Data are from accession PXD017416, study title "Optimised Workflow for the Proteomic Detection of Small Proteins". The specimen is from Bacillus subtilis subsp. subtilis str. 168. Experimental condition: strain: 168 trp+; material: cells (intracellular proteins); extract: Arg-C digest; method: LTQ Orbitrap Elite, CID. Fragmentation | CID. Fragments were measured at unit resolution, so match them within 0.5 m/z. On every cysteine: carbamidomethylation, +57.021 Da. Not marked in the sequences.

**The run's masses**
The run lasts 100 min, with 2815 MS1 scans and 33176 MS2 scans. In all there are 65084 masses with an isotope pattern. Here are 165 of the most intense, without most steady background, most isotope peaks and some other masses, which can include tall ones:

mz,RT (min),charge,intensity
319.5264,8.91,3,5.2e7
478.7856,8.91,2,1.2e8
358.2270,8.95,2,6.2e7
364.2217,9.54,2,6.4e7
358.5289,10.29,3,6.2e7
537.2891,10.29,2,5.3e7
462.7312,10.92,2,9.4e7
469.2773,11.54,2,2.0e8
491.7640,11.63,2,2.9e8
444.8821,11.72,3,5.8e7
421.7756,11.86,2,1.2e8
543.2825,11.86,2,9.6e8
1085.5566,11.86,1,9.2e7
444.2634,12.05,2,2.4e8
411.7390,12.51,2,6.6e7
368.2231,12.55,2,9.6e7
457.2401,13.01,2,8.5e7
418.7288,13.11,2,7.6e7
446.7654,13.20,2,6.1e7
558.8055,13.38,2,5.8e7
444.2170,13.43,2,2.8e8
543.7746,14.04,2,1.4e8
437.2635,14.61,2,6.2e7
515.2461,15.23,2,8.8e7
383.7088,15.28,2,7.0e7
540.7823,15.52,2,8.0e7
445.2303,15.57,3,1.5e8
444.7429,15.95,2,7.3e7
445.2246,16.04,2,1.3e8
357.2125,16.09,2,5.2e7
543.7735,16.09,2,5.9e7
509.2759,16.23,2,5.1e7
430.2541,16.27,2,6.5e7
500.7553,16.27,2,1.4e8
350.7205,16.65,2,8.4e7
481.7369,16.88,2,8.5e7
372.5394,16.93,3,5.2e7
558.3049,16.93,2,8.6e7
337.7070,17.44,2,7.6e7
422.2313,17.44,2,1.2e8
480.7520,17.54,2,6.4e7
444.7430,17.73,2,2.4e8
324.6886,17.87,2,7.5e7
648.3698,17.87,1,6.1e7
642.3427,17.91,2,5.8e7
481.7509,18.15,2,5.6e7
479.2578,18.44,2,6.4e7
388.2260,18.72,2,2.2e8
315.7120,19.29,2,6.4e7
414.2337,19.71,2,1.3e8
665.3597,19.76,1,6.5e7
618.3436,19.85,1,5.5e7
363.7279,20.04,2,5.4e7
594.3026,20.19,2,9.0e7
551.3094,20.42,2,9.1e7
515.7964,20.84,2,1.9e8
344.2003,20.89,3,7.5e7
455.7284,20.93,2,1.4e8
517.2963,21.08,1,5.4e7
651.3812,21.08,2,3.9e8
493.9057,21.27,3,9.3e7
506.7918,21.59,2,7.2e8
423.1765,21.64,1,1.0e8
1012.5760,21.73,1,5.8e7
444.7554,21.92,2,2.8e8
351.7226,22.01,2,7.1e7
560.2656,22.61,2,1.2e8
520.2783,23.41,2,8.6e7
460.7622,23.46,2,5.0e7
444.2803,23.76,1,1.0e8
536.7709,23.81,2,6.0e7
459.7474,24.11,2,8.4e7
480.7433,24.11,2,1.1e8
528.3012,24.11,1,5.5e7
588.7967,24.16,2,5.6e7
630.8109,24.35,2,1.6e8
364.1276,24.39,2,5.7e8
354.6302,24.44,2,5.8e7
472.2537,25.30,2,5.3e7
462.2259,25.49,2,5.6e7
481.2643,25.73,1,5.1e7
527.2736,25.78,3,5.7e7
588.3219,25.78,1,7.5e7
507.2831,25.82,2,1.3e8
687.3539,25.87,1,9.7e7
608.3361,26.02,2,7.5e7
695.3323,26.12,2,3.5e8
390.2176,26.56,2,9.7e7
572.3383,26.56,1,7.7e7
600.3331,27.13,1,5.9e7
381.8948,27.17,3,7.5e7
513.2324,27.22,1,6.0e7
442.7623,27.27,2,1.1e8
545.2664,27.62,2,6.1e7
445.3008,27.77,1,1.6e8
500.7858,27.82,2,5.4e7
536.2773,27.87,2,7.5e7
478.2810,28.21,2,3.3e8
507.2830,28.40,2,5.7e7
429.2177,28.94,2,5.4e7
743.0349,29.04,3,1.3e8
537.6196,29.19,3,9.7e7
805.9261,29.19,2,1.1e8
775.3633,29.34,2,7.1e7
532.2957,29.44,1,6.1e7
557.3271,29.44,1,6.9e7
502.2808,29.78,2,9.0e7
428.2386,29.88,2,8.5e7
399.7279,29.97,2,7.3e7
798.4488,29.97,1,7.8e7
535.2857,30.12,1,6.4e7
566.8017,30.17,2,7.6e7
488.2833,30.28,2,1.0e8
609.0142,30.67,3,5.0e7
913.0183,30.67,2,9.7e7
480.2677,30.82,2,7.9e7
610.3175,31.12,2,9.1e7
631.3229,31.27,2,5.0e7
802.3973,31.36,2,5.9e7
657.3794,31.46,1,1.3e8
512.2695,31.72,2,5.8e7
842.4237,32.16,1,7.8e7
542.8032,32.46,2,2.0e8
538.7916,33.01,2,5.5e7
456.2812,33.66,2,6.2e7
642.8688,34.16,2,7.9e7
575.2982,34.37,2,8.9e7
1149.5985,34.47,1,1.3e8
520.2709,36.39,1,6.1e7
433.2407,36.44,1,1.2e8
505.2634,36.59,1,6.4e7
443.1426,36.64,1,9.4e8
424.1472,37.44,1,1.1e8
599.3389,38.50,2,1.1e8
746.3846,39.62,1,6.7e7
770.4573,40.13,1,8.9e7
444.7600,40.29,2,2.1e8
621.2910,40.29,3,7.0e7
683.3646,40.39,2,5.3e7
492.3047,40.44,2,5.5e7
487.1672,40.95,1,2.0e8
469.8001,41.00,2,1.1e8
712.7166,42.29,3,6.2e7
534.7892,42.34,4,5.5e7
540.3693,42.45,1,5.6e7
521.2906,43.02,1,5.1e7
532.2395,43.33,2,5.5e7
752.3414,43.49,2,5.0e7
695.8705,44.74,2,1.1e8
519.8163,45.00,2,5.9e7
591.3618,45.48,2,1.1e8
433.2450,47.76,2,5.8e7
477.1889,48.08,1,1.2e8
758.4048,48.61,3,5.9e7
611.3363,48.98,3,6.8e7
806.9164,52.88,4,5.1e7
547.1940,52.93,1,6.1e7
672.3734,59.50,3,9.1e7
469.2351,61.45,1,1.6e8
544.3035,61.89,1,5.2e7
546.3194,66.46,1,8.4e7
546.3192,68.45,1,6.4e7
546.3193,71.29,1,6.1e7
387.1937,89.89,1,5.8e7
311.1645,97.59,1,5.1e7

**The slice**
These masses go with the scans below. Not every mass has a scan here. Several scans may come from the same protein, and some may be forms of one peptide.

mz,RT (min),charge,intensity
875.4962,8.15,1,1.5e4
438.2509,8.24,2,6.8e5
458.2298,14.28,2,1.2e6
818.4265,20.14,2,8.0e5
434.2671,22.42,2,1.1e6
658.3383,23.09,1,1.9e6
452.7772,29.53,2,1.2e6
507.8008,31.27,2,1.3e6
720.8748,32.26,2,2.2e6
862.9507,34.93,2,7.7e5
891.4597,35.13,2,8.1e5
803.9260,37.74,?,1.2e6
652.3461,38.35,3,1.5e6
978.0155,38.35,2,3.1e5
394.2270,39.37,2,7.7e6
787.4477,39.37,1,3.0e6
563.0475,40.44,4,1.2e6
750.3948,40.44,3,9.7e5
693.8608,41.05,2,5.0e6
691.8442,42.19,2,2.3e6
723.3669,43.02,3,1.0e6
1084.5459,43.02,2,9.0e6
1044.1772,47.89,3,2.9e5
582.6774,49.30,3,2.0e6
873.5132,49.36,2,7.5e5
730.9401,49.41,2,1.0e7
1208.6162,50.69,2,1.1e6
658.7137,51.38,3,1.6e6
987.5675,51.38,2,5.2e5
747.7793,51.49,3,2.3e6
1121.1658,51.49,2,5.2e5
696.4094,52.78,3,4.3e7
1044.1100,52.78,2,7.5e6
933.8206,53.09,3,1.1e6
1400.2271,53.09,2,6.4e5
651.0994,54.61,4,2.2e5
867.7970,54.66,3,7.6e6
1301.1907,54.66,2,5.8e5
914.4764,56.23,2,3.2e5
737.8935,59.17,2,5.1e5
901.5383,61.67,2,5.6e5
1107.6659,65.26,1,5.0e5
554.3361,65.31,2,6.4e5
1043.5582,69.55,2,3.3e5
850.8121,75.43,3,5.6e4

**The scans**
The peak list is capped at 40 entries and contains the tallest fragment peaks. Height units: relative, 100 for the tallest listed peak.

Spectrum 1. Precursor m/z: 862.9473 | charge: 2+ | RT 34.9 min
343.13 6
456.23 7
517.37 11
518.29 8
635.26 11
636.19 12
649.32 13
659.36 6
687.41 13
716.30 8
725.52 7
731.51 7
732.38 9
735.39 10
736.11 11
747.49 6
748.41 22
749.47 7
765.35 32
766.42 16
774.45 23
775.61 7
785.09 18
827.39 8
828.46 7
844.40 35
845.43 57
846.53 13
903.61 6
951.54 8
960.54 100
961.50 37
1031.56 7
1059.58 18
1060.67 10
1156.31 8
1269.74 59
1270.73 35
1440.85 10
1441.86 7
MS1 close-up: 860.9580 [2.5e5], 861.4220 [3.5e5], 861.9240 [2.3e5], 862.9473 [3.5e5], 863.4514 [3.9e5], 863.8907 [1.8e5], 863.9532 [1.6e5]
Peaks accounted for:
517.37: y4
687.41: y6 +GL
774.45: y7 +S
903.61: y8 +E
960.54: y9 +G
1059.58: y10 +V
1269.74: y12 +PL
635.26: y12++
1440.85: y14 +GN
785.09: y15++ +Q
456.23: b5
765.35: b8 +PLV
951.54: b10 +GE
649.32: b7-NH3
747.49: b8-H2O
748.41: b8-NH3
749.47: b8-NH3 isotope
766.42: b8 isotope
775.61: y7 isotope
961.50: y9 isotope
1060.67: y10 isotope
1270.73: y12 isotope
1441.86: y14 isotope
Plausible peptides: {"GVQGNPLVGESGLEVNR": 0.99}
From: NADH dehydrogenase-like protein YjlD (yjlD, P80861)

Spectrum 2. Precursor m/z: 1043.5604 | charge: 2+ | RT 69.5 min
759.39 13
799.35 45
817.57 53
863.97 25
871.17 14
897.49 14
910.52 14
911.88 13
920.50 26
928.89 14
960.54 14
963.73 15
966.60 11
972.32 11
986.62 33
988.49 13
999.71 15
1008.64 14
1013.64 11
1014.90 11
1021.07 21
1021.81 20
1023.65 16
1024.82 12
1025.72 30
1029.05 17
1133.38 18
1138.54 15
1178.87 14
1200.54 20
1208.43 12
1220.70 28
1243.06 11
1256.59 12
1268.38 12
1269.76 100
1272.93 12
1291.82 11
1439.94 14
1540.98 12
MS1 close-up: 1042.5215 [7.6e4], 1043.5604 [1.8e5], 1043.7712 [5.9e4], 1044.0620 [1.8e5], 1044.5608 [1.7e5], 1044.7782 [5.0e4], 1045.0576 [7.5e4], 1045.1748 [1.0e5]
Peaks accounted for:
759.39: y7
1269.76: y12
1439.94: y14 +GL
1540.98: y15 +T
817.57: b8
1013.64: b10 +PV
799.35: b8-H2O
Plausible peptides: {"GVEFLTGLPVTNVEGNVIDL": 0.90}
From: NADH dehydrogenase-like protein YjlD (yjlD, P80861)

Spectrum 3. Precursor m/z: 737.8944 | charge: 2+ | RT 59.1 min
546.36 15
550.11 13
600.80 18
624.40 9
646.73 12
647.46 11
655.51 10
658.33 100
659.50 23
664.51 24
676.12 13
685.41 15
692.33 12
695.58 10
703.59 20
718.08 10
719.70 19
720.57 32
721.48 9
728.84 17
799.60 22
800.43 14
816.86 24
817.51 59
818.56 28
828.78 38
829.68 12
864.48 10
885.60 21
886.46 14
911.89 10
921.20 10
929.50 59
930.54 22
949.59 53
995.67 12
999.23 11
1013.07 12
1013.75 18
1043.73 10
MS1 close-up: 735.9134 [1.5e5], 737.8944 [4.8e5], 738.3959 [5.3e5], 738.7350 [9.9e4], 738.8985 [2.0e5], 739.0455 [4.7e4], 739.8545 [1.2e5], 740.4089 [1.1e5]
Relative to scan 2, this peptide measures about 611.33 Da lighter. Shared peaks include that scan's b8 and b10. Shifted by that mass: scan 2's y12 to 658.33 (y6 here), y14 to 828.78 (y8 here), y15 to 929.50 (y9 here).
Peaks accounted for:
658.33: y6
828.78: y8 +GL
929.50: y9 +T
546.36: b5
647.46: b6 +T
817.51: b8 +GL
1013.75: b10 +PV
995.67: b10-H2O
728.84: parent-H2O++
659.50: y6 isotope
818.56: b8 isotope
829.68: y8 isotope
930.54: y9 isotope
Plausible peptides: {"GVEFLTGLPVTNVE": 0.85}
From: NADH dehydrogenase-like protein YjlD (yjlD, P80861)

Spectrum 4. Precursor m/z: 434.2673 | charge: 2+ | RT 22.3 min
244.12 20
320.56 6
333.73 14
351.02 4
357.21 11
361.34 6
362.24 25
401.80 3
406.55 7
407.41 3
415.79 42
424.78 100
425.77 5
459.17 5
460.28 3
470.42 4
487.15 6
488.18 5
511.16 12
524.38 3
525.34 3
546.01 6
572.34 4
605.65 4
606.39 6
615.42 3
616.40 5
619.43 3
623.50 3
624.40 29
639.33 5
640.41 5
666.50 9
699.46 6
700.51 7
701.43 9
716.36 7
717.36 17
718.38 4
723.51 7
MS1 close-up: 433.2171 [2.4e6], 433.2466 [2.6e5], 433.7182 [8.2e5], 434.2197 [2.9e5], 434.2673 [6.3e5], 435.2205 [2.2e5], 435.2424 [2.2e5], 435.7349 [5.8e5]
Peaks accounted for:
244.12: y2 +PK
357.21: y3 +I
470.42: y4 +I
666.50: y6 +PV
333.73: y6++
723.51: y7 +G
362.24: y7++
511.16: b6
624.40: b7 +I
606.39: b7-H2O
424.78: parent-H2O++
Plausible peptides: {"SGGPVIIPK": 0.99}
From: Lactate utilization protein C (lutC, O32259)

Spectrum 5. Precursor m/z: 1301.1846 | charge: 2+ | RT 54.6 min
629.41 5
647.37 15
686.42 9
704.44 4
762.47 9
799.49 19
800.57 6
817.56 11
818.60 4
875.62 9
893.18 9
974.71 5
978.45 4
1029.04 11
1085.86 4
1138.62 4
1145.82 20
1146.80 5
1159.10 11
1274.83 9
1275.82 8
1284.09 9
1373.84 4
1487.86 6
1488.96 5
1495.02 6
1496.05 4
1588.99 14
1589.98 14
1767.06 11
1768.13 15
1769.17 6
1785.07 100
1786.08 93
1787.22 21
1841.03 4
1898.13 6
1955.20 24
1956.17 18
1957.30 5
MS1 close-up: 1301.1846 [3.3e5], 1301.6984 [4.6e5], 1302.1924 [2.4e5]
Against scan 2, the neutral mass is about 515.25 Da heavier. Shared peaks include that scan's b8. Shifted by that mass: scan 2's y7 to 1274.83 (y12 here), y12 to 1785.07 (y17 here), y14 to 1955.20 (y19 here).
Peaks accounted for:
762.47: y7
875.62: y8 +I
974.71: y9 +V
1145.82: y11 +GN
1274.83: y12 +E
1373.84: y13 +V
1487.86: y14 +N
1588.99: y15 +T
1785.07: y17 +PV
893.18: y17++
1898.13: y18 +L
1955.20: y19 +G
1029.04: y20++ +T
1159.10: y22++ +FL
704.44: b7
817.56: b8 +L
1767.06: y17-H2O
1768.13: y17-NH3
686.42: b7-H2O
799.49: b8-H2O
647.37: b6 or y6
818.60: b8 isotope
1146.80: y11 isotope
1275.82: y12 isotope
1488.96: y14 isotope
1589.98: y15 isotope
1769.17: y17-NH3 isotope
1786.08: y17 isotope
1956.17: y19 isotope
Plausible peptides: {"GVEFLTGLPVTNVEGNVIDLKDGSK": 0.99}
From: NADH dehydrogenase-like protein YjlD (yjlD, P80861)

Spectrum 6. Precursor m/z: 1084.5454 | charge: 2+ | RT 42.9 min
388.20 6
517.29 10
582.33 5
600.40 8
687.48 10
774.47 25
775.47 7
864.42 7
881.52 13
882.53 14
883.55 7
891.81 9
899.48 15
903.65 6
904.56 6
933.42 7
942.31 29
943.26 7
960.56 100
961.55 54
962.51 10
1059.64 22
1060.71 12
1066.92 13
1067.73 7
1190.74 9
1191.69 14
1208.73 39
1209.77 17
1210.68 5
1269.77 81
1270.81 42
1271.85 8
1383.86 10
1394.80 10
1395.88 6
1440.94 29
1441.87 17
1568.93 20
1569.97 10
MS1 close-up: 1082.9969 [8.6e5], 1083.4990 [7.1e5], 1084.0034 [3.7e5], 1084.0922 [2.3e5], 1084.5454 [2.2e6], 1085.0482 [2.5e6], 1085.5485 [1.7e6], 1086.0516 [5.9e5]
Against scan 1, the neutral mass is about 443.20 Da heavier. Shared peaks include scan 1's y4, y6, y7, y8, y9, y10, y12 and y14. Shifted by that mass: scan 1's b5 to 899.48 (b9 here), b8 to 1208.73 (b12 here), b10 to 1394.80 (b14 here).
Peaks accounted for:
388.20: y3 +VNR
517.29: y4 +E
687.48: y6 +GL
774.47: y7 +S
903.65: y8 +E
960.56: y9 +G
1059.64: y10 +V
1269.77: y12 +PL
1383.86: y13 +N
1440.94: y14 +G
1568.93: y15 +Q
891.81: y18++ +GGV
942.31: y19++ +T
600.40: b6
899.48: b9 +QGN
1208.73: b12 +PLV
1394.80: b14 +GE
582.33: b6-H2O
881.52: b9-H2O
882.53: b9-NH3
1190.74: b12-H2O
1191.69: b12-NH3
775.47: y7 isotope
883.55: b9-NH3 isotope
961.55: y9 isotope
1060.71: y10 isotope
1209.77: b12 isotope
1270.81: y12 isotope
1395.88: b14 isotope
1441.87: y14 isotope
1569.97: y15 isotope
Plausible peptides: {"VWTGGVQGNPLVGESGLEVNR": 0.90}
From: NADH dehydrogenase-like protein YjlD (yjlD, P80861)

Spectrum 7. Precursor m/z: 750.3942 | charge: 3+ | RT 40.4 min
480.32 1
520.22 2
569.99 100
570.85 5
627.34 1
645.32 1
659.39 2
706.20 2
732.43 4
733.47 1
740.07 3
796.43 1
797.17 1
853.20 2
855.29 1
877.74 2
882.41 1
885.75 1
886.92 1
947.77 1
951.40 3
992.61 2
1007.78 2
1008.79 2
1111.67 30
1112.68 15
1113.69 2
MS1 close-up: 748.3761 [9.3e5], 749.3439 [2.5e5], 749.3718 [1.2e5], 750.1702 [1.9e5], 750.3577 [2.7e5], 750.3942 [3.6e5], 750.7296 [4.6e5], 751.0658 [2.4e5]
Peaks accounted for:
569.99: y9++
740.07: y12++ +PKD
951.40: y16++
1111.67: b11
1112.68: b11 isotope
Plausible peptides: {"FSGGPVIIPKDPRFEEYGLK": 0.90}
From: Lactate utilization protein C (lutC, O32259)

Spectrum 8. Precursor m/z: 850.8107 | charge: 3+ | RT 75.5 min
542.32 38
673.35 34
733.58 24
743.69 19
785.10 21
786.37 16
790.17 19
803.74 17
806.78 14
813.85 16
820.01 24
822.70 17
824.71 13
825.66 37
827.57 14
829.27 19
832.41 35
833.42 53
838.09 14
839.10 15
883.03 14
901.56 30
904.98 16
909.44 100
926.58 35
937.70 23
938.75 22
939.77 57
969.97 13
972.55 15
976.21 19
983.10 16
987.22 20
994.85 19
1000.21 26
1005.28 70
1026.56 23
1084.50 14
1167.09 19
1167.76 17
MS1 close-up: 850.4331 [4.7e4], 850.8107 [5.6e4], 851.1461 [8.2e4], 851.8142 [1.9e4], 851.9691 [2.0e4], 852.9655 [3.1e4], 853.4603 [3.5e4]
Peaks accounted for:
542.32: y5
673.35: y6 +M
786.37: y7 +I
901.56: y8 +D
972.55: y9 +A
790.17: b17++
825.66: b18++ +A
883.03: b19++ +D
939.77: b20++ +I
1005.28: b21++ +M
1167.09: b24++ +PNL
733.58: b16++ or y14-H2O++
Plausible peptides: {"ILIGGGGLTGVELVGELADIMPNLAK": 0.90}
From: NADH dehydrogenase-like protein YjlD (yjlD, P80861)

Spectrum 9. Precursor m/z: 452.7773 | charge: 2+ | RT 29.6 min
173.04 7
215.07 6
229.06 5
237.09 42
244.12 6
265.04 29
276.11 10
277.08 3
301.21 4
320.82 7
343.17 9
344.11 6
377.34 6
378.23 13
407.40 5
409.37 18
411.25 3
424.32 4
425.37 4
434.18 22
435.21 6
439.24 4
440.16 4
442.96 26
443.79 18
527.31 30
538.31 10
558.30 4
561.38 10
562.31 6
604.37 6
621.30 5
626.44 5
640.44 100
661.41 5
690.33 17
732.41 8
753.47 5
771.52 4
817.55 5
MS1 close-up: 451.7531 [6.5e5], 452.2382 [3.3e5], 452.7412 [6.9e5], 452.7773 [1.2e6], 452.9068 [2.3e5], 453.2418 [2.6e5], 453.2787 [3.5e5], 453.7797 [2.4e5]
Peaks accounted for:
244.12: y2 +PK
343.17: y3 +V
527.31: y5 +AI
640.44: y6 +I
320.82: y6++
265.04: b2 +TY
378.23: b3 +I
562.31: b5 +AI
661.41: b6 +V
439.24: y4-NH3
237.09: a2
Plausible peptides: {"TYIAIVPK": 0.99}
From: Lactate utilization protein C (lutC, O32259)

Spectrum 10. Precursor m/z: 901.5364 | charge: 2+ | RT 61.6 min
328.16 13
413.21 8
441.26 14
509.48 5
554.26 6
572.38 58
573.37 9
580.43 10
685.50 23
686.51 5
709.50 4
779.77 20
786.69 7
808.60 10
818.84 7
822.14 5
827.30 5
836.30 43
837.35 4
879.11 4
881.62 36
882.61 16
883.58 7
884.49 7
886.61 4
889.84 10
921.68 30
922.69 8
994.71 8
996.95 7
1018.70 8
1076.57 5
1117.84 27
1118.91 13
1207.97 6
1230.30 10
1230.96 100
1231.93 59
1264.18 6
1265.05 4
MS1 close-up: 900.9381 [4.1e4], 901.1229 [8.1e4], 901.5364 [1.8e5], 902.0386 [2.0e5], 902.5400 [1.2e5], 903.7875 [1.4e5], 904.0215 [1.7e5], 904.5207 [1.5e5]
Peaks accounted for:
572.38: y5
685.50: y6 +L
881.62: y8 +PV
994.71: y9 +L
413.21: b4
808.60: b8
921.68: b9 +L
1018.70: b10 +P
1117.84: b11 +V
1230.96: b12 +L
779.77: b15++ +PDD
786.69: y15-H2O++
836.30: b16++ or y16-H2O++
573.37: y5 isotope
686.51: y6 isotope
882.61: y8 isotope
922.69: b9 isotope
1118.91: b11 isotope
1231.93: b12 isotope
Plausible peptides: {"LVEAGPKILPVLPDDLI": 0.99}
From: NADH dehydrogenase-like protein YjlD (yjlD, P80861)

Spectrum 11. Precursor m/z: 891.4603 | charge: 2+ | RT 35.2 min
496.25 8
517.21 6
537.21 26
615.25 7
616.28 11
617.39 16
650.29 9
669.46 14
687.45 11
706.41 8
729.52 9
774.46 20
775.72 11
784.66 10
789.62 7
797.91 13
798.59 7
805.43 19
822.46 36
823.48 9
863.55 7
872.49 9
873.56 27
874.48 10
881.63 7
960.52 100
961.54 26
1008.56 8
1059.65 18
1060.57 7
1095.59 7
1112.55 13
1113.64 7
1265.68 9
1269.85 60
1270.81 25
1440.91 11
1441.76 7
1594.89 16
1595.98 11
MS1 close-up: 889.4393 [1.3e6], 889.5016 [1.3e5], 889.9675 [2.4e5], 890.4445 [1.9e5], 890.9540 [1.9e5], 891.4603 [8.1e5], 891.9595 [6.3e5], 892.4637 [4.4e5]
Relative to scan 1, this peptide measures about 57.03 Da heavier. The peaks in common include scan 1's y4, y6, y7, y9, y10, y12 and y14. Shifted by that mass: scan 1's b8 to 822.46 (b9 here), b10 to 1008.56 (b11 here).
Peaks accounted for:
517.21: y4
687.45: y6 +GL
774.46: y7 +S
960.52: y9 +GE
1059.65: y10 +V
1269.85: y12 +PL
1440.91: y14 +GN
822.46: b9
1008.56: b11 +GE
1095.59: b12 +S
1265.68: b14 +GL
669.46: y6-H2O
496.25: b6-NH3
706.41: b8-NH3
805.43: b9-NH3
823.48: b9 isotope
961.54: y9 isotope
1060.57: y10 isotope
1270.81: y12 isotope
1441.76: y14 isotope
Plausible peptides: {"GGVQGNPLVGESGLEVNR": 0.90}
From: NADH dehydrogenase-like protein YjlD (yjlD, P80861)

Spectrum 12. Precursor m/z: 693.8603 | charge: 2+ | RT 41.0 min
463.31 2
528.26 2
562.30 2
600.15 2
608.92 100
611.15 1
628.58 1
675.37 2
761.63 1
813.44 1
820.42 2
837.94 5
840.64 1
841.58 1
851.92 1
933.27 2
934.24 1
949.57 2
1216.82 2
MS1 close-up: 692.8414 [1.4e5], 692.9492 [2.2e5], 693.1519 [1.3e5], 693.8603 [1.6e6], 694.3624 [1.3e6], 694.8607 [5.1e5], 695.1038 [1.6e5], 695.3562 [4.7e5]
Peaks accounted for:
949.57: y8
608.92: y11++ +PGL
600.15: y11-H2O++
Plausible peptides: {"GIPGLEENSMVLK": 0.50}
From: NADH dehydrogenase-like protein YjlD (yjlD, P80861), if the peptide is right

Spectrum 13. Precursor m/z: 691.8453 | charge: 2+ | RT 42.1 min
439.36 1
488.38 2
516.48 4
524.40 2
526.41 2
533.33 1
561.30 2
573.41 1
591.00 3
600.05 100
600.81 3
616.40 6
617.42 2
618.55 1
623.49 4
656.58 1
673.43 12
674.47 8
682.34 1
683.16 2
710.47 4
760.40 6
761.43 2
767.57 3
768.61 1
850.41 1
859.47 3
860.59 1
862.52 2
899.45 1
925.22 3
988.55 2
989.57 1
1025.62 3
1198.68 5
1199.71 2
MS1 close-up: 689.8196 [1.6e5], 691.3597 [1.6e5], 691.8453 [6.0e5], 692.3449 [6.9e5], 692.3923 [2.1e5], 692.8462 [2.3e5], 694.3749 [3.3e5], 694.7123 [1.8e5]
Peaks accounted for:
616.40: y5
673.43: y6 +G
760.40: y7 +S
859.47: y8 +V
988.55: y9 +E
1198.68: y11 +PL
600.05: y11++
623.49: b6
710.47: b7 +S
767.57: b8 +G
591.00: y11-H2O++
683.16: parent-H2O++
617.42: y5 isotope
761.43: y7 isotope
768.61: b8 isotope
860.59: y8 isotope
989.57: y9 isotope
1199.71: y11 isotope
Plausible peptides: {"AIPLEVSGPFHSE": 0.99}
From: Malonyl CoA-acyl carrier protein transacylase (fabD, P71019)

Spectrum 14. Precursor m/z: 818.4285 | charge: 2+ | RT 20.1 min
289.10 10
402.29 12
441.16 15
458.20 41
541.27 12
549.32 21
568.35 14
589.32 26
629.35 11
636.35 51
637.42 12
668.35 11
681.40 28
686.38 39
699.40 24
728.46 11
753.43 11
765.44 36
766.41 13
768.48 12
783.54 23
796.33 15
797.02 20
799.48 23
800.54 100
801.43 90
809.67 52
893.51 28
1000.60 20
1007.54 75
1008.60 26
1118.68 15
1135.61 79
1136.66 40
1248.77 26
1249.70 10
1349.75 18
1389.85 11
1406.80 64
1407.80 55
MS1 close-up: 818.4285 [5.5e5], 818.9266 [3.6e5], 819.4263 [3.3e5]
Peaks accounted for:
289.10: y2 +NR
402.29: y3 +L
549.32: y4 +F
636.35: y5 +S
765.44: y6 +E
893.51: y7 +Q
1007.54: y8 +N
1135.61: y9 +Q
568.35: y9++
1248.77: y10 +I
1349.75: y11 +T
1406.80: y12 +G
629.35: b6
1000.60: b9 +NQE
1118.68: y9-NH3
809.67: parent-H2O++
637.42: y5 isotope
766.41: y6 isotope
1008.60: y8 isotope
1136.66: y9 isotope
1249.70: y10 isotope
1407.80: y12 isotope
Plausible peptides: {"TKGTIQNQESFLNR": 0.99}
From: Lactate utilization protein C (lutC, O32259)

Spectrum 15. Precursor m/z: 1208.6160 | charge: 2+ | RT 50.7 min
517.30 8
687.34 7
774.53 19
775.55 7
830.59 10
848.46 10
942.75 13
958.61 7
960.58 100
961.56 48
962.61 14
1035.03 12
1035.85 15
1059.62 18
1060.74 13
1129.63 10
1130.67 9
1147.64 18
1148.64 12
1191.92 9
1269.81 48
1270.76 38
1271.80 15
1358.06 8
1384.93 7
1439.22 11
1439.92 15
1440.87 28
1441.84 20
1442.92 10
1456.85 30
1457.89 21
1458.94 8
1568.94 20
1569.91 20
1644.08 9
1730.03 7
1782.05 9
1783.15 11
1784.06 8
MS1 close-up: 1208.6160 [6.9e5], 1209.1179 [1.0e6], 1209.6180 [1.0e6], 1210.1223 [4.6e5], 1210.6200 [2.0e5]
Relative to scan 6, the neutral mass is about 248.14 Da heavier. Shared peaks include scan 6's y4, y6, y7, y9, y10, y12, y14 and y15. Shifted by that mass: scan 6's b6 to 848.46 (b8 here), b9 to 1147.64 (b11 here), b12 to 1456.85 (b14 here).
Peaks accounted for:
517.30: y4
687.34: y6 +GL
774.53: y7 +S
960.58: y9 +GE
1059.62: y10 +V
1269.81: y12 +PL
1440.87: y14 +GN
1568.94: y15 +Q
1782.05: y18 +GGV
1035.03: y20++ +WT
848.46: b8
1147.64: b11 +QGN
1456.85: b14 +PLV
1730.03: b17 +GES
830.59: b8-H2O
958.61: b9-H2O
1129.63: b11-H2O
1439.92: b14-NH3
775.55: y7 isotope
961.56: y9 isotope
1060.74: y10 isotope
1148.64: b11 isotope
1270.76: y12 isotope
1441.84: y14 isotope
1457.89: b14 isotope
1569.91: y15 isotope
1783.15: y18 isotope
Plausible peptides: {"TFVWTGGVQGNPLVGESGLEVNR": 0.90}
From: NADH dehydrogenase-like protein YjlD (yjlD, P80861)

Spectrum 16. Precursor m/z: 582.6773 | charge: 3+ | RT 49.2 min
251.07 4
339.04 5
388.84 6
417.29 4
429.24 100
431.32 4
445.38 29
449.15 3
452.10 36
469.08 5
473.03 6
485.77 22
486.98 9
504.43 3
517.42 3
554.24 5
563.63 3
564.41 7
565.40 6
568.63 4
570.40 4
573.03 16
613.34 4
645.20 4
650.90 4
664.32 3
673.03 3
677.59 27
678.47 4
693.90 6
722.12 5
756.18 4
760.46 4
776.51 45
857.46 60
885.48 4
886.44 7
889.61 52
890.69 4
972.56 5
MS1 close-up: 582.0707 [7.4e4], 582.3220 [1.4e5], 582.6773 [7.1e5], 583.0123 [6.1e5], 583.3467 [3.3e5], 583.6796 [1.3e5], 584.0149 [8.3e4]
Peaks accounted for:
417.29: y3 +IER
760.46: y6 +DDL
857.46: y7 +P
429.24: y7++
485.77: y8++ +L
677.59: b7
776.51: b8 +V
388.84: b8++
889.61: b9 +L
445.38: b9++
722.12: b14++
678.47: b7 isotope
890.69: b9 isotope
Plausible peptides: {"AGPKILPVLPDDLIER": 0.90}
From: NADH dehydrogenase-like protein YjlD (yjlD, P80861)

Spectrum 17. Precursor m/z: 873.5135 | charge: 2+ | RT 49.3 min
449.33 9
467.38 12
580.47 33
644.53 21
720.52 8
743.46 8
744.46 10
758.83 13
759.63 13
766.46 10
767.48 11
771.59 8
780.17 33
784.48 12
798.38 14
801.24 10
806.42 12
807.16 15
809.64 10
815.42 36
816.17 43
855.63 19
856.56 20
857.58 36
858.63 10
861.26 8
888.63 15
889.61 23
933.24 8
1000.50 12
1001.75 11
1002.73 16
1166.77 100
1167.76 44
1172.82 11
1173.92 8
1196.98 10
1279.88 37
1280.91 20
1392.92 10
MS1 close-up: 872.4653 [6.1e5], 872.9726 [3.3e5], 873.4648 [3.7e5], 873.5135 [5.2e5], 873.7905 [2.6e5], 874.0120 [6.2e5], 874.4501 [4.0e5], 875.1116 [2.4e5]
Peaks accounted for:
857.58: y7
1166.77: y10 +PVL
1279.88: y11 +L
1392.92: y12 +I
809.64: y14++ +PK
467.38: b5
580.47: b6 +L
889.61: b9 +PVL
743.46: y6-NH3
449.33: b5-H2O
858.63: y7 isotope
1167.76: y10 isotope
1280.91: y11 isotope
Plausible peptides: {"AGPKILPVLPDDLIER": 0.90}
From: NADH dehydrogenase-like protein YjlD (yjlD, P80861)

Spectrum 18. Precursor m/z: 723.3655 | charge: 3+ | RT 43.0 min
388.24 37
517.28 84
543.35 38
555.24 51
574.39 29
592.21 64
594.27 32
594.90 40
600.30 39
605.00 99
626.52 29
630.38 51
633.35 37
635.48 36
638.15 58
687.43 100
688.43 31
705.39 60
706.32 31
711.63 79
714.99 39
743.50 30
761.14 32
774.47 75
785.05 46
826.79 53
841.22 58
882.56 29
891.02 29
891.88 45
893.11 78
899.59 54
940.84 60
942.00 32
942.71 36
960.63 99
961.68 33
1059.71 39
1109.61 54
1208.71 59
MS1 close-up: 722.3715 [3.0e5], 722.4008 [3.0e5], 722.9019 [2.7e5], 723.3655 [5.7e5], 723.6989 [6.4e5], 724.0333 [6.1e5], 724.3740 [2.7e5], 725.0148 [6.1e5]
The same neutral mass as scan 6, at another charge and at about the same time. The peaks in common include that scan's b12, y3, y4, y6, y7, y9, y10 and y18++.
Peaks accounted for:
388.24: y3 +VNR
517.28: y4 +E
630.38: y5 +L
687.43: y6 +G
774.47: y7 +S
960.63: y9 +GE
1059.71: y10 +V
635.48: y12++ +PL
785.05: y15++ +QGN
891.88: y18++ +GGV
600.30: b6
899.59: b9 +QGN
1109.61: b11 +PL
555.24: b11++
1208.71: b12 +V
605.00: b12++
633.35: b13++ +G
826.79: b17++
891.02: b18++ +E
940.84: b19++ +V
626.52: y12-H2O++
688.43: y6 isotope
961.68: y9 isotope
Plausible peptides: {"VWTGGVQGNPLVGESGLEVNR": 0.90}
From: NADH dehydrogenase-like protein YjlD (yjlD, P80861)

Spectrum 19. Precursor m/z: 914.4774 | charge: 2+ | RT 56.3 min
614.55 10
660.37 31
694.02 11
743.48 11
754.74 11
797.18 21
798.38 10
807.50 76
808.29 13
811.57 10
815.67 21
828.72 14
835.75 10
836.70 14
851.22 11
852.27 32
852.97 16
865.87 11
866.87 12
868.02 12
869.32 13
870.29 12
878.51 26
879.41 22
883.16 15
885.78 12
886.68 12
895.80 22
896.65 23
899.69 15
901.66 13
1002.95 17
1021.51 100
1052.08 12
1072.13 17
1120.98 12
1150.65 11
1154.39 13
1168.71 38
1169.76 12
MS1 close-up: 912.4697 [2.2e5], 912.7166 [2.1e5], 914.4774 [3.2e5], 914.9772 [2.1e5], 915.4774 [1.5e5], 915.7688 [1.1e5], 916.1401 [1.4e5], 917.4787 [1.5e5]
Peaks accounted for:
1021.51: y10
1168.71: y11 +F
660.37: b6
807.50: b7 +F
1169.76: y11 isotope
Plausible peptides: {"SKIAFLFPGQGSQFIGM": 0.80}
From: Malonyl CoA-acyl carrier protein transacylase (fabD, P71019), if the peptide is right

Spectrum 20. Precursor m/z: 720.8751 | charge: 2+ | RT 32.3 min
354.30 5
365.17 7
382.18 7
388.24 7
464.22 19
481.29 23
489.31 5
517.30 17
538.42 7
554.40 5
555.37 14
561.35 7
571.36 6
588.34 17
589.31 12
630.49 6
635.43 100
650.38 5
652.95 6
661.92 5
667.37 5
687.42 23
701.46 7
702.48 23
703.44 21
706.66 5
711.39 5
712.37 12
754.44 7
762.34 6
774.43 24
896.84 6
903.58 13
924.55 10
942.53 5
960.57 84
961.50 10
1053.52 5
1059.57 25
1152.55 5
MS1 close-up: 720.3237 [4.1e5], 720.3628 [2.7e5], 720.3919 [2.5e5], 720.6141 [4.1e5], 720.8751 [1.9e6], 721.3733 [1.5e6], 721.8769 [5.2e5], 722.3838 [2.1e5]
Relative to scan 1, this peptide measures about 284.14 Da lighter. The peaks in common include scan 1's y4, y6, y7, y8, y9, y10 and y12++. Moved by the same mass: that scan's b8 to 481.29 (b5 here), b10 to 667.37 (b7 here).
Peaks accounted for:
388.24: y3 +VNR
517.30: y4 +E
630.49: y5 +L
687.42: y6 +G
774.43: y7 +S
903.58: y8 +E
960.57: y9 +G
1059.57: y10 +V
635.43: y12++ +PL
382.18: b4
481.29: b5 +V
538.42: b6 +G
667.37: b7 +E
754.44: b8 +S
924.55: b10 +GL
1053.52: b11 +E
1152.55: b12 +V
942.53: y9-H2O
365.17: b4-NH3
464.22: b5-NH3
650.38: b7-NH3
354.30: a4
961.50: y9 isotope
Plausible peptides: {"GNPLVGESGLEVNR": 0.99}
From: NADH dehydrogenase-like protein YjlD (yjlD, P80861)

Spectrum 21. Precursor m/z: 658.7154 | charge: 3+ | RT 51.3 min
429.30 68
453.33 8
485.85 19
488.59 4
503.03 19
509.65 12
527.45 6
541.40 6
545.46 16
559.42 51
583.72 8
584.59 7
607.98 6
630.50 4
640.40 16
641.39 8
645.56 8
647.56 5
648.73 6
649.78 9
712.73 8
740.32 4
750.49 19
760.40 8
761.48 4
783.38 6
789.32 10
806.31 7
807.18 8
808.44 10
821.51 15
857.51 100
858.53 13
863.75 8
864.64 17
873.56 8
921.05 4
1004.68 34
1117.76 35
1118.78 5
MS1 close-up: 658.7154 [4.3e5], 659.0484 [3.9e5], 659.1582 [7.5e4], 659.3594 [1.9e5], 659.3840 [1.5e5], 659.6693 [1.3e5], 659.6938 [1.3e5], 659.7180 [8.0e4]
Relative to scan 17, this peptide measures about 228.11 Da heavier. Shared peaks include that scan's y7. Moved by the same mass: that scan's b6 to 808.44 (b8 here), b9 to 1117.76 (b11 here).
Peaks accounted for:
645.56: y5
760.40: y6 +D
857.51: y7 +P
429.30: y7++
485.85: y8++ +L
583.72: y10++ +PV
640.40: y11++ +L
873.56: y16++
808.44: b8
453.33: b9++ +P
1004.68: b10 +V
503.03: b10++
1117.76: b11 +L
559.42: b11++
607.98: b12++ +P
864.64: y16-H2O++
761.48: y6 isotope
858.53: y7 isotope
1118.78: b11 isotope
Plausible peptides: {"VEAGPKILPVLPDDLIER": 0.90}
From: NADH dehydrogenase-like protein YjlD (yjlD, P80861)

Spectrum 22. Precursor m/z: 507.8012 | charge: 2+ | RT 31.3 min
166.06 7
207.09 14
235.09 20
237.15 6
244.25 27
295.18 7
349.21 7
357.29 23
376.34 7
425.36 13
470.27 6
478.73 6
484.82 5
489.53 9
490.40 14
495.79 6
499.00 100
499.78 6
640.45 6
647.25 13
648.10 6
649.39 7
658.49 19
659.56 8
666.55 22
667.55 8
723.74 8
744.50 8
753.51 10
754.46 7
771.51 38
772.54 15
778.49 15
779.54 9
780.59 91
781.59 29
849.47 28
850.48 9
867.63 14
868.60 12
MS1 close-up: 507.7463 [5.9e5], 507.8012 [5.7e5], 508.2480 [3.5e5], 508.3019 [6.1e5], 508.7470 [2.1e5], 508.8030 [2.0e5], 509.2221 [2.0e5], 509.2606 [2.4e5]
Against scan 4, the neutral mass is about 147.07 Da heavier. Shared peaks include that scan's y2, y3 and y6. Moved by the same mass: that scan's b6 to 658.49 (b7 here), b7 to 771.51 (b8 here).
Peaks accounted for:
244.25: y2 +PK
357.29: y3 +I
666.55: y6 +PVI
780.59: y8 +GG
867.63: y9 +S
235.09: b2 +FS
349.21: b4 +GG
658.49: b7 +PVI
771.51: b8 +I
868.60: b9 +P
425.36: y9-H2O++
640.45: b7-H2O
753.51: b8-H2O
207.09: a2
499.00: parent-H2O++
659.56: b7 isotope
667.55: y6 isotope
772.54: b8 isotope
781.59: y8 isotope
Plausible peptides: {"FSGGPVIIPK": 0.99}
From: Lactate utilization protein C (lutC, O32259)

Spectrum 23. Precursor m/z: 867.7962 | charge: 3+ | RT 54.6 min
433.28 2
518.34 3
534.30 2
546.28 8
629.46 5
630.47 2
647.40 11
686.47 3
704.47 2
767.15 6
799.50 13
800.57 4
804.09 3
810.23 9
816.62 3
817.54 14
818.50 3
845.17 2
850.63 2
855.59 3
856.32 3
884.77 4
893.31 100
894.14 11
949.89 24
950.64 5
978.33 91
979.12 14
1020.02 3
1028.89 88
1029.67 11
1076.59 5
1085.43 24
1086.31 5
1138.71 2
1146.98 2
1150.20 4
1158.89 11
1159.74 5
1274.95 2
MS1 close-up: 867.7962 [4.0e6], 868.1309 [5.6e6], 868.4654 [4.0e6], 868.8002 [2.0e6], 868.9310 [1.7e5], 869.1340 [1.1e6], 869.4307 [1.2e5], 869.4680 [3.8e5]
The same neutral mass as scan 5, in a different charge state and at about the same time. The peaks in common include scan 5's b7, b8, y17++, y20++ and y22++.
Peaks accounted for:
534.30: y5
893.31: y17++
949.89: y18++ +L
1028.89: y20++ +TG
1085.43: y21++ +L
1158.89: y22++ +F
433.28: b4
546.28: b5 +L
704.47: b7 +TG
817.54: b8 +L
799.50: b8-H2O
518.34: a5
647.40: y6 or b6
810.23: y23-H2O+++ or y23-NH3+++
978.33: y19++ or b19++
800.57: b8-H2O isotope
818.50: b8 isotope
Plausible peptides: {"GVEFLTGLPVTNVEGNVIDLKDGSK": 0.90}
From: NADH dehydrogenase-like protein YjlD (yjlD, P80861)

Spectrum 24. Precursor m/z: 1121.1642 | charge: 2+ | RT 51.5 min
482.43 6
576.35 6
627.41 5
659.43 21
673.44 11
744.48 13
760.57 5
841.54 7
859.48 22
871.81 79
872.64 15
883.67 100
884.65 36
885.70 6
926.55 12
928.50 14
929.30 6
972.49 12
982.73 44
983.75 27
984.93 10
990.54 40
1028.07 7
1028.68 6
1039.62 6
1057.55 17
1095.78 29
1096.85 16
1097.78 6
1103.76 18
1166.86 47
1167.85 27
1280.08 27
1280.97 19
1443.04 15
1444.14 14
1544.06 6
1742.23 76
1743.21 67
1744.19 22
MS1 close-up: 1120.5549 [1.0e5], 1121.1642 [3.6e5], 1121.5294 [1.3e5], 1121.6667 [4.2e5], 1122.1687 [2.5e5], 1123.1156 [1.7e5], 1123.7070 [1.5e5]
Peaks accounted for:
883.67: y8
982.73: y9 +V
1095.78: y10 +I
1166.86: y11 +A
1280.08: y12 +I
1443.04: y13 +Y
1544.06: y14 +T
1742.23: y16 +PT
871.81: y16++
928.50: y17++ +L
1028.07: y19++ +SL
482.43: b5-H2O
884.65: y8 isotope
983.75: y9 isotope
1096.85: y10 isotope
1167.85: y11 isotope
1280.97: y12 isotope
1444.14: y13 isotope
1743.21: y16 isotope
Plausible peptides: {"SVSLLPTTYIAIVPKSSIVPR": 0.99}
From: Lactate utilization protein C (lutC, O32259)

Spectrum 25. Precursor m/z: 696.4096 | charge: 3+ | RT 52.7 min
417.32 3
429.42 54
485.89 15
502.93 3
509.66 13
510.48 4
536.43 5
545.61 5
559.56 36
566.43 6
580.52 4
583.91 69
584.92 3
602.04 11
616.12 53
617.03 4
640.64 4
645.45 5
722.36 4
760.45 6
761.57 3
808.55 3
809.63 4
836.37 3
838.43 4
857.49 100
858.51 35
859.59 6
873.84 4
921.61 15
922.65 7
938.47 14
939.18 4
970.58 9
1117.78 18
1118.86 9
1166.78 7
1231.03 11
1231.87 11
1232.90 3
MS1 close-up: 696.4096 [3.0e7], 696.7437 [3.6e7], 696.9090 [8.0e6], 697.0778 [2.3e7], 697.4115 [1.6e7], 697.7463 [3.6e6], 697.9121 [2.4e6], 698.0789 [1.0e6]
Against scan 21, this peptide measures about 113.08 Da heavier. Recurring here: that scan's y5, y6, y7, y7++, y8++, y10++, y11++ and y16++. Shifted by that mass, divided by the ion's charge: scan 21's b8 to 921.61 (b9 here), b9++ to 509.66 (b10++ here), b10 to 1117.78 (b11 here), b10++ to 559.56 (b11++ here), b11 to 1231.03 (b12 here).
Peaks accounted for:
417.32: y3 +IER
645.45: y5 +DL
760.45: y6 +D
857.49: y7 +P
429.42: y7++
970.58: y8 +L
485.89: y8++
1166.78: y10 +PV
583.91: y10++
640.64: y11++ +L
809.63: y14++ +PKI
873.84: y16++ +AG
938.47: y17++ +E
808.55: b8
921.61: b9 +L
509.66: b10++ +P
1117.78: b11 +V
559.56: b11++
1231.03: b12 +L
616.12: b12++
761.57: y6 isotope
858.51: y7 isotope
922.65: b9 isotope
1118.86: b11 isotope
Plausible peptides: {"LVEAGPKILPVLPDDLIER": 0.99}
From: NADH dehydrogenase-like protein YjlD (yjlD, P80861)

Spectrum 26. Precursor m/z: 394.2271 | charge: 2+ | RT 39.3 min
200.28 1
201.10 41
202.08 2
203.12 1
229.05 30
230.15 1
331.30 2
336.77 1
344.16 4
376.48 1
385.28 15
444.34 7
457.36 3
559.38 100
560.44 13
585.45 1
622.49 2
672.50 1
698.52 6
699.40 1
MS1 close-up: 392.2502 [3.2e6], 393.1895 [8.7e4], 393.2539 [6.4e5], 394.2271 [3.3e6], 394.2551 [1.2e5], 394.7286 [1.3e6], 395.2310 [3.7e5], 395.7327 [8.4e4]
Peaks accounted for:
331.30: y3 +KIA
444.34: y4 +L
559.38: y5 +D
229.05: b2 +DI
344.16: b3 +D
457.36: b4 +L
698.52: b6 +KI
201.10: a2
385.28: parent-H2O++
560.44: y5 isotope
699.40: b6 isotope
Plausible peptides: {"DIDLKIA": 0.90}
From: NADH dehydrogenase-like protein YjlD (yjlD, P80861)

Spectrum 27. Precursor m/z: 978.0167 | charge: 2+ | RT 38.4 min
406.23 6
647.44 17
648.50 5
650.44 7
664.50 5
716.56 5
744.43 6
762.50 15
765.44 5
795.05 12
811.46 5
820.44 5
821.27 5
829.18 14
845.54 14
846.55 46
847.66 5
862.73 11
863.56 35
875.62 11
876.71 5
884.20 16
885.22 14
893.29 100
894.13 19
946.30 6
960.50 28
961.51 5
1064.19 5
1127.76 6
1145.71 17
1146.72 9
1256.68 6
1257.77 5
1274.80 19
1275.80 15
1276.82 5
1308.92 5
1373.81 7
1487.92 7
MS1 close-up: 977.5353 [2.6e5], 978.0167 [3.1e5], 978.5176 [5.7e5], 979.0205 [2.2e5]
Compared with scan 5, this peptide measures about 646.34 Da lighter. Shared peaks include scan 5's y7, y8, y11, y12, y13, y14 and y17++.
Peaks accounted for:
406.23: y4
647.44: y6 +LK
762.50: y7 +D
875.62: y8 +I
1145.71: y11 +GNV
1274.80: y12 +E
1373.81: y13 +V
1487.92: y14 +N
795.05: y15++ +T
893.29: y17++ +PV
1308.92: b13
1127.76: y11-H2O
1256.68: y12-H2O
884.20: y17-H2O++
664.50: b7-NH3
648.50: y6 isotope
876.71: y8 isotope
1146.72: y11 isotope
1275.80: y12 isotope
Plausible peptides: {"GLPVTNVEGNVIDLKDGSK": 0.99}
From: NADH dehydrogenase-like protein YjlD (yjlD, P80861)

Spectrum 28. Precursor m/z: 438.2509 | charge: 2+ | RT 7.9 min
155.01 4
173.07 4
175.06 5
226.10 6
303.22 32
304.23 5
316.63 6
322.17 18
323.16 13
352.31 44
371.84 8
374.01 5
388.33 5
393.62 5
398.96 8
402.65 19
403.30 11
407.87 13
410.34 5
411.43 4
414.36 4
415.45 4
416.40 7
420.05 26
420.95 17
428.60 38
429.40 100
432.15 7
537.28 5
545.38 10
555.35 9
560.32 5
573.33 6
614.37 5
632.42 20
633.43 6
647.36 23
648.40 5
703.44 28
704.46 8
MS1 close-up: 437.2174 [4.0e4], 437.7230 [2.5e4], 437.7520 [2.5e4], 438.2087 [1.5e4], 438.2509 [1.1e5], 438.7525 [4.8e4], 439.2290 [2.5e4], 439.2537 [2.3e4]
Peaks accounted for:
175.06: y1 +R
303.22: y2 +K
432.15: y3 +E
545.38: y4 +L
632.42: y5 +S
703.44: y6 +A
352.31: y6++
173.07: b2 +AT
573.33: b6
414.36: y3-H2O
614.37: y5-H2O
226.10: b3-H2O
555.35: b6-H2O
429.40: parent-H2O++
633.43: y5 isotope
704.46: y6 isotope
Plausible peptides: {"ATASLEKR": 0.99}
From: NADH dehydrogenase-like protein YjlD (yjlD, P80861)

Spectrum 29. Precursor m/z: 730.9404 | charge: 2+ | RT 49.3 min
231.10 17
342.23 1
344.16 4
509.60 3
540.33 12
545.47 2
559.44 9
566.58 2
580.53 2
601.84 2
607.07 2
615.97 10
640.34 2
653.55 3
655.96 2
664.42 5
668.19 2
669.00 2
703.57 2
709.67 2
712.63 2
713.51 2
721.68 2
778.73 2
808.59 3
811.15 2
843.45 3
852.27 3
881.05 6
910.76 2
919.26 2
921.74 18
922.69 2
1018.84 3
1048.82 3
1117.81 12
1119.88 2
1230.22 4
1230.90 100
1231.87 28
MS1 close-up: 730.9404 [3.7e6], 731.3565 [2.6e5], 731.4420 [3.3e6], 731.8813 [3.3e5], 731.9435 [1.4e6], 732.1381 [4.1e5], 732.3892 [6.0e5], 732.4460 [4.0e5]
Against scan 10, this peptide measures about 341.19 Da lighter. Recurring here: that scan's b8, b9, b10, b11 and b12. Shifted by that mass: that scan's y5 to 231.10 (y2 here), y6 to 344.16 (y3 here), y8 to 540.33 (y5 here), y9 to 653.55 (y6 here).
Peaks accounted for:
231.10: y2 +PD
344.16: y3 +L
540.33: y5 +PV
653.55: y6 +L
1048.82: y10
808.59: b8
921.74: b9 +L
1018.84: b10 +P
1117.81: b11 +V
559.44: b11++
1230.90: b12 +L
615.97: b12++ or y12-H2O++
922.69: b9 isotope
1231.87: b12 isotope
Plausible peptides: {"LVEAGPKILPVLPD": 0.99}
From: NADH dehydrogenase-like protein YjlD (yjlD, P80861)

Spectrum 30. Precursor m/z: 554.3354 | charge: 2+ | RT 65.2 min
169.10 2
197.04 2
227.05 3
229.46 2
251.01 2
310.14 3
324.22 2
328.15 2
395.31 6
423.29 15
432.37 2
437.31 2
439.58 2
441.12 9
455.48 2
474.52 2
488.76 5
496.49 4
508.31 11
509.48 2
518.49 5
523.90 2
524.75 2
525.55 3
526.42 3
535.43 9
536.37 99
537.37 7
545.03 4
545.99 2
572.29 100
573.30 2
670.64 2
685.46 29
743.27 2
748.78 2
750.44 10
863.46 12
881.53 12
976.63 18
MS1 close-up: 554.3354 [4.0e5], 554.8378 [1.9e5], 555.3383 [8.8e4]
Against scan 10, the neutral mass is about 694.40 Da lighter. Shared peaks include that scan's y5, y6 and y8. Shifted by that mass: scan 10's b10 to 324.22 (b3 here), b11 to 423.29 (b4 here), b12 to 536.37 (b5 here).
Peaks accounted for:
572.29: y5
685.46: y6 +L
881.53: y8 +PV
324.22: b3 +ILP
423.29: b4 +V
536.37: b5 +L
863.46: b8 +PDD
976.63: b9 +L
518.49: b5-H2O
395.31: a4
508.31: a5
537.37: b5 isotope
573.30: y5 isotope
Plausible peptides: {"ILPVLPDDLI": 0.99}
From: NADH dehydrogenase-like protein YjlD (yjlD, P80861)

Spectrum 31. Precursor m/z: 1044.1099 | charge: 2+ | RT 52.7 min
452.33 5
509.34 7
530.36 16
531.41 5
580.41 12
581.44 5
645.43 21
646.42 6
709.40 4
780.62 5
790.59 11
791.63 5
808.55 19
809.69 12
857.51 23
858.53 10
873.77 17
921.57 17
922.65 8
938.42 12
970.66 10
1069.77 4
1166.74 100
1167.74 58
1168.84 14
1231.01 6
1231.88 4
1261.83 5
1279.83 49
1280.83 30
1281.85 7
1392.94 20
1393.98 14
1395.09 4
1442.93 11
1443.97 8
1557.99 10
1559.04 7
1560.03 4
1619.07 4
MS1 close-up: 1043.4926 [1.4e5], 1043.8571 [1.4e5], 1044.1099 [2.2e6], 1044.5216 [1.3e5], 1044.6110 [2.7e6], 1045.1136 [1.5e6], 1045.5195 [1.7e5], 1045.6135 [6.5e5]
The same neutral mass as scan 25, in a different charge state and at about the same time. The peaks in common include that scan's b9, b12, y5, y7, y8, y10, y16++ and y17++.
Peaks accounted for:
530.36: y4
645.43: y5 +D
857.51: y7 +PD
970.66: y8 +L
1069.77: y9 +V
1166.74: y10 +P
1279.83: y11 +L
1392.94: y12 +I
873.77: y16++
938.42: y17++ +E
808.55: b8
921.57: b9 +L
1231.01: b12 +PVL
1442.93: b14 +PD
1557.99: b15 +D
1261.83: y11-H2O
452.33: b5-H2O
790.59: b8-H2O
780.62: a8
531.41: y4 isotope
646.42: y5 isotope
858.53: y7 isotope
922.65: b9 isotope
1167.74: y10 isotope
1231.88: b12 isotope
1280.83: y11 isotope
1393.98: y12 isotope
1443.97: b14 isotope
1559.04: b15 isotope
Plausible peptides: {"LVEAGPKILPVLPDDLIER": 0.99}
From: NADH dehydrogenase-like protein YjlD (yjlD, P80861)

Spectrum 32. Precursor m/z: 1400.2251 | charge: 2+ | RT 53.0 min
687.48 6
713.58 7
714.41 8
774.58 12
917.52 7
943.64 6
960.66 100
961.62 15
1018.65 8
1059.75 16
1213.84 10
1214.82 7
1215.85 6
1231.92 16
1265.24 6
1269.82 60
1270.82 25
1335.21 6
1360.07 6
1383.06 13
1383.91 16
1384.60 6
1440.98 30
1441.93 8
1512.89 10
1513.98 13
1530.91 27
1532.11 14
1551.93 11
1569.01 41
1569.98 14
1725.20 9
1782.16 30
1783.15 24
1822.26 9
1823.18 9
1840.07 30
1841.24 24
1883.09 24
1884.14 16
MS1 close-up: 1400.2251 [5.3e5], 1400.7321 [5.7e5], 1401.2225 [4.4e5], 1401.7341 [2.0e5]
Compared with scan 15, the neutral mass is about 383.22 Da heavier. The peaks in common include that scan's y6, y7, y9, y10, y12, y14, y15 and y18. Moved by the same mass: that scan's b8 to 1231.92 (b12 here), b11 to 1530.91 (b15 here), b14 to 1840.07 (b18 here).
Peaks accounted for:
687.48: y6
774.58: y7 +S
960.66: y9 +GE
1059.75: y10 +V
1269.82: y12 +PL
1383.91: y13 +N
1440.98: y14 +G
1569.01: y15 +Q
1725.20: y17 +GV
1782.16: y18 +G
1883.09: y19 +T
917.52: b8
1018.65: b9 +T
1231.92: b12 +GGV
1360.07: b13 +Q
1530.91: b15 +GN
1840.07: b18 +PLV
943.64: y9-NH3
1551.93: y15-NH3
713.58: b7-H2O
714.41: b7-NH3
1213.84: b12-H2O
1512.89: b15-H2O
1513.98: b15-NH3
1822.26: b18-H2O
961.62: y9 isotope
1270.82: y12 isotope
1441.93: y14 isotope
1569.98: y15 isotope
1783.15: y18 isotope
1823.18: b18-H2O isotope
1841.24: b18 isotope
1884.14: y19 isotope
Plausible peptides: {"VVANTFVWTGGVQGNPLVGESGLEVNR": 0.90}
From: NADH dehydrogenase-like protein YjlD (yjlD, P80861)

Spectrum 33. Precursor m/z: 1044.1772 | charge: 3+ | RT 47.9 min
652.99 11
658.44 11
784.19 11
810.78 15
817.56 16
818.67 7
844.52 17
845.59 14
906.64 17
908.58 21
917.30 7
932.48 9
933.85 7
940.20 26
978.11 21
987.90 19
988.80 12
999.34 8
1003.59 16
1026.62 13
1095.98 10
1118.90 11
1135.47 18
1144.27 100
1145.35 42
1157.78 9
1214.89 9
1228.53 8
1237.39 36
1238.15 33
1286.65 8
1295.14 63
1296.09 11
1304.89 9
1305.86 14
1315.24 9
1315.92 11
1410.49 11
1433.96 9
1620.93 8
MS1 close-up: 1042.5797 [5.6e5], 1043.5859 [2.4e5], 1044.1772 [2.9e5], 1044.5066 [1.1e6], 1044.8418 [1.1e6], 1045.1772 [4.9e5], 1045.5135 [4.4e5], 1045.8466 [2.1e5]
Peaks accounted for:
817.56: y7
932.48: y8 +D
1003.59: y9 +A
810.78: y13++
908.58: y15++ +PV
987.90: y17++ +GT
1095.98: y19++ +SE
1144.27: y20++ +P
1237.39: y21++ +W
940.20: y24+++ +TKD
658.44: b6
844.52: b7 +W
1286.65: y11-H2O
933.85: y24-H2O+++
1305.86: b23-H2O++
652.99: y11++ or y17-H2O+++
1157.78: b20++ or b10
818.67: y7 isotope
Plausible peptides: {"SLLTKDWPSEGTPVWEWDADKGEENIK": 0.99}
From: Lactate utilization protein C (lutC, O32259)

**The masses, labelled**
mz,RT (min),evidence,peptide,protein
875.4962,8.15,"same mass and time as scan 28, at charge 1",ATASLEKR,yjlD
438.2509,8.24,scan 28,ATASLEKR,yjlD
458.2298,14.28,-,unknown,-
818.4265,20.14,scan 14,TKGTIQNQESFLNR,lutC
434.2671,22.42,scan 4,SGGPVIIPK,lutC
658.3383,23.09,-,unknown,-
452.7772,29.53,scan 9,TYIAIVPK,lutC
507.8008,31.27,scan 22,FSGGPVIIPK,lutC
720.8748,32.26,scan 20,GNPLVGESGLEVNR,yjlD
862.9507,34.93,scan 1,GVQGNPLVGESGLEVNR,yjlD
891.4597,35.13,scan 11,GGVQGNPLVGESGLEVNR,yjlD
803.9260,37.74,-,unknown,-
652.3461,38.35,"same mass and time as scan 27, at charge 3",GLPVTNVEGNVIDLKDGSK,yjlD
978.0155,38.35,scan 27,GLPVTNVEGNVIDLKDGSK,yjlD
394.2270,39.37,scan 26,DIDLKIA,yjlD
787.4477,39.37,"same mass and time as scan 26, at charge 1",DIDLKIA,yjlD
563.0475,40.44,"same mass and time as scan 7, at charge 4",FSGGPVIIPKDPRFEEYGLK,lutC
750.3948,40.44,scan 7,FSGGPVIIPKDPRFEEYGLK,lutC
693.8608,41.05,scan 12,GIPGLEENSMVLK (only a guess),"yjlD, if the peptide is right"
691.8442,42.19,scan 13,AIPLEVSGPFHSE,fabD
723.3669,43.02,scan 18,VWTGGVQGNPLVGESGLEVNR,yjlD
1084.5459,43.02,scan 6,VWTGGVQGNPLVGESGLEVNR,yjlD
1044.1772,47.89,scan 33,SLLTKDWPSEGTPVWEWDADKGEENIK,lutC
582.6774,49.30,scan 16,AGPKILPVLPDDLIER,yjlD
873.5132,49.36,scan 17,AGPKILPVLPDDLIER,yjlD
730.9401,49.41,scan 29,LVEAGPKILPVLPD,yjlD
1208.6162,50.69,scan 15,TFVWTGGVQGNPLVGESGLEVNR,yjlD
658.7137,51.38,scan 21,VEAGPKILPVLPDDLIER,yjlD
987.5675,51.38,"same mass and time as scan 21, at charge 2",VEAGPKILPVLPDDLIER,yjlD
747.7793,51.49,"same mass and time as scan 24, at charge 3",SVSLLPTTYIAIVPKSSIVPR,lutC
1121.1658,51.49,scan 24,SVSLLPTTYIAIVPKSSIVPR,lutC
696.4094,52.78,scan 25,LVEAGPKILPVLPDDLIER,yjlD
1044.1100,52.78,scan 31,LVEAGPKILPVLPDDLIER,yjlD
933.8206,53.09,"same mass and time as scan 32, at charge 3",VVANTFVWTGGVQGNPLVGESGLEVNR,yjlD
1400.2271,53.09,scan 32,VVANTFVWTGGVQGNPLVGESGLEVNR,yjlD
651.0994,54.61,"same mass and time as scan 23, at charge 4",GVEFLTGLPVTNVEGNVIDLKDGSK,yjlD
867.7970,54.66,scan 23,GVEFLTGLPVTNVEGNVIDLKDGSK,yjlD
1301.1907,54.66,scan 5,GVEFLTGLPVTNVEGNVIDLKDGSK,yjlD
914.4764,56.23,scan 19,SKIAFLFPGQGSQFIGM (uncertain),"fabD, if the peptide is right"
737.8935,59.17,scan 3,GVEFLTGLPVTNVE,yjlD
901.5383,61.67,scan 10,LVEAGPKILPVLPDDLI,yjlD
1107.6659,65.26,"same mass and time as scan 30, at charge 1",ILPVLPDDLI,yjlD
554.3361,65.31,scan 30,ILPVLPDDLI,yjlD
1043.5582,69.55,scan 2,GVEFLTGLPVTNVEGNVIDL,yjlD
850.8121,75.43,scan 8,ILIGGGGLTGVELVGELADIMPNLAK,yjlD

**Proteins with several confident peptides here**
- Scans 1, 2, 3, 5, 6, 8, 10, 11, 15, 16, 17, 18, 20, 21, 23, 25, 26, 27, 28, 29, 30, 31 and 32: 19 peptides of NADH dehydrogenase-like protein YjlD (yjlD, P80861). These scans cover residues 72-78, 157-182 and 195-273 of its 392 residues. Scan 12 may belong here too.
- Scans 4, 7, 9, 14, 22, 24 and 33: 7 peptides of Lactate utilization protein C (lutC, O32259). These scans cover residues 2-15, 85-131 and 164-184 of its 240 residues.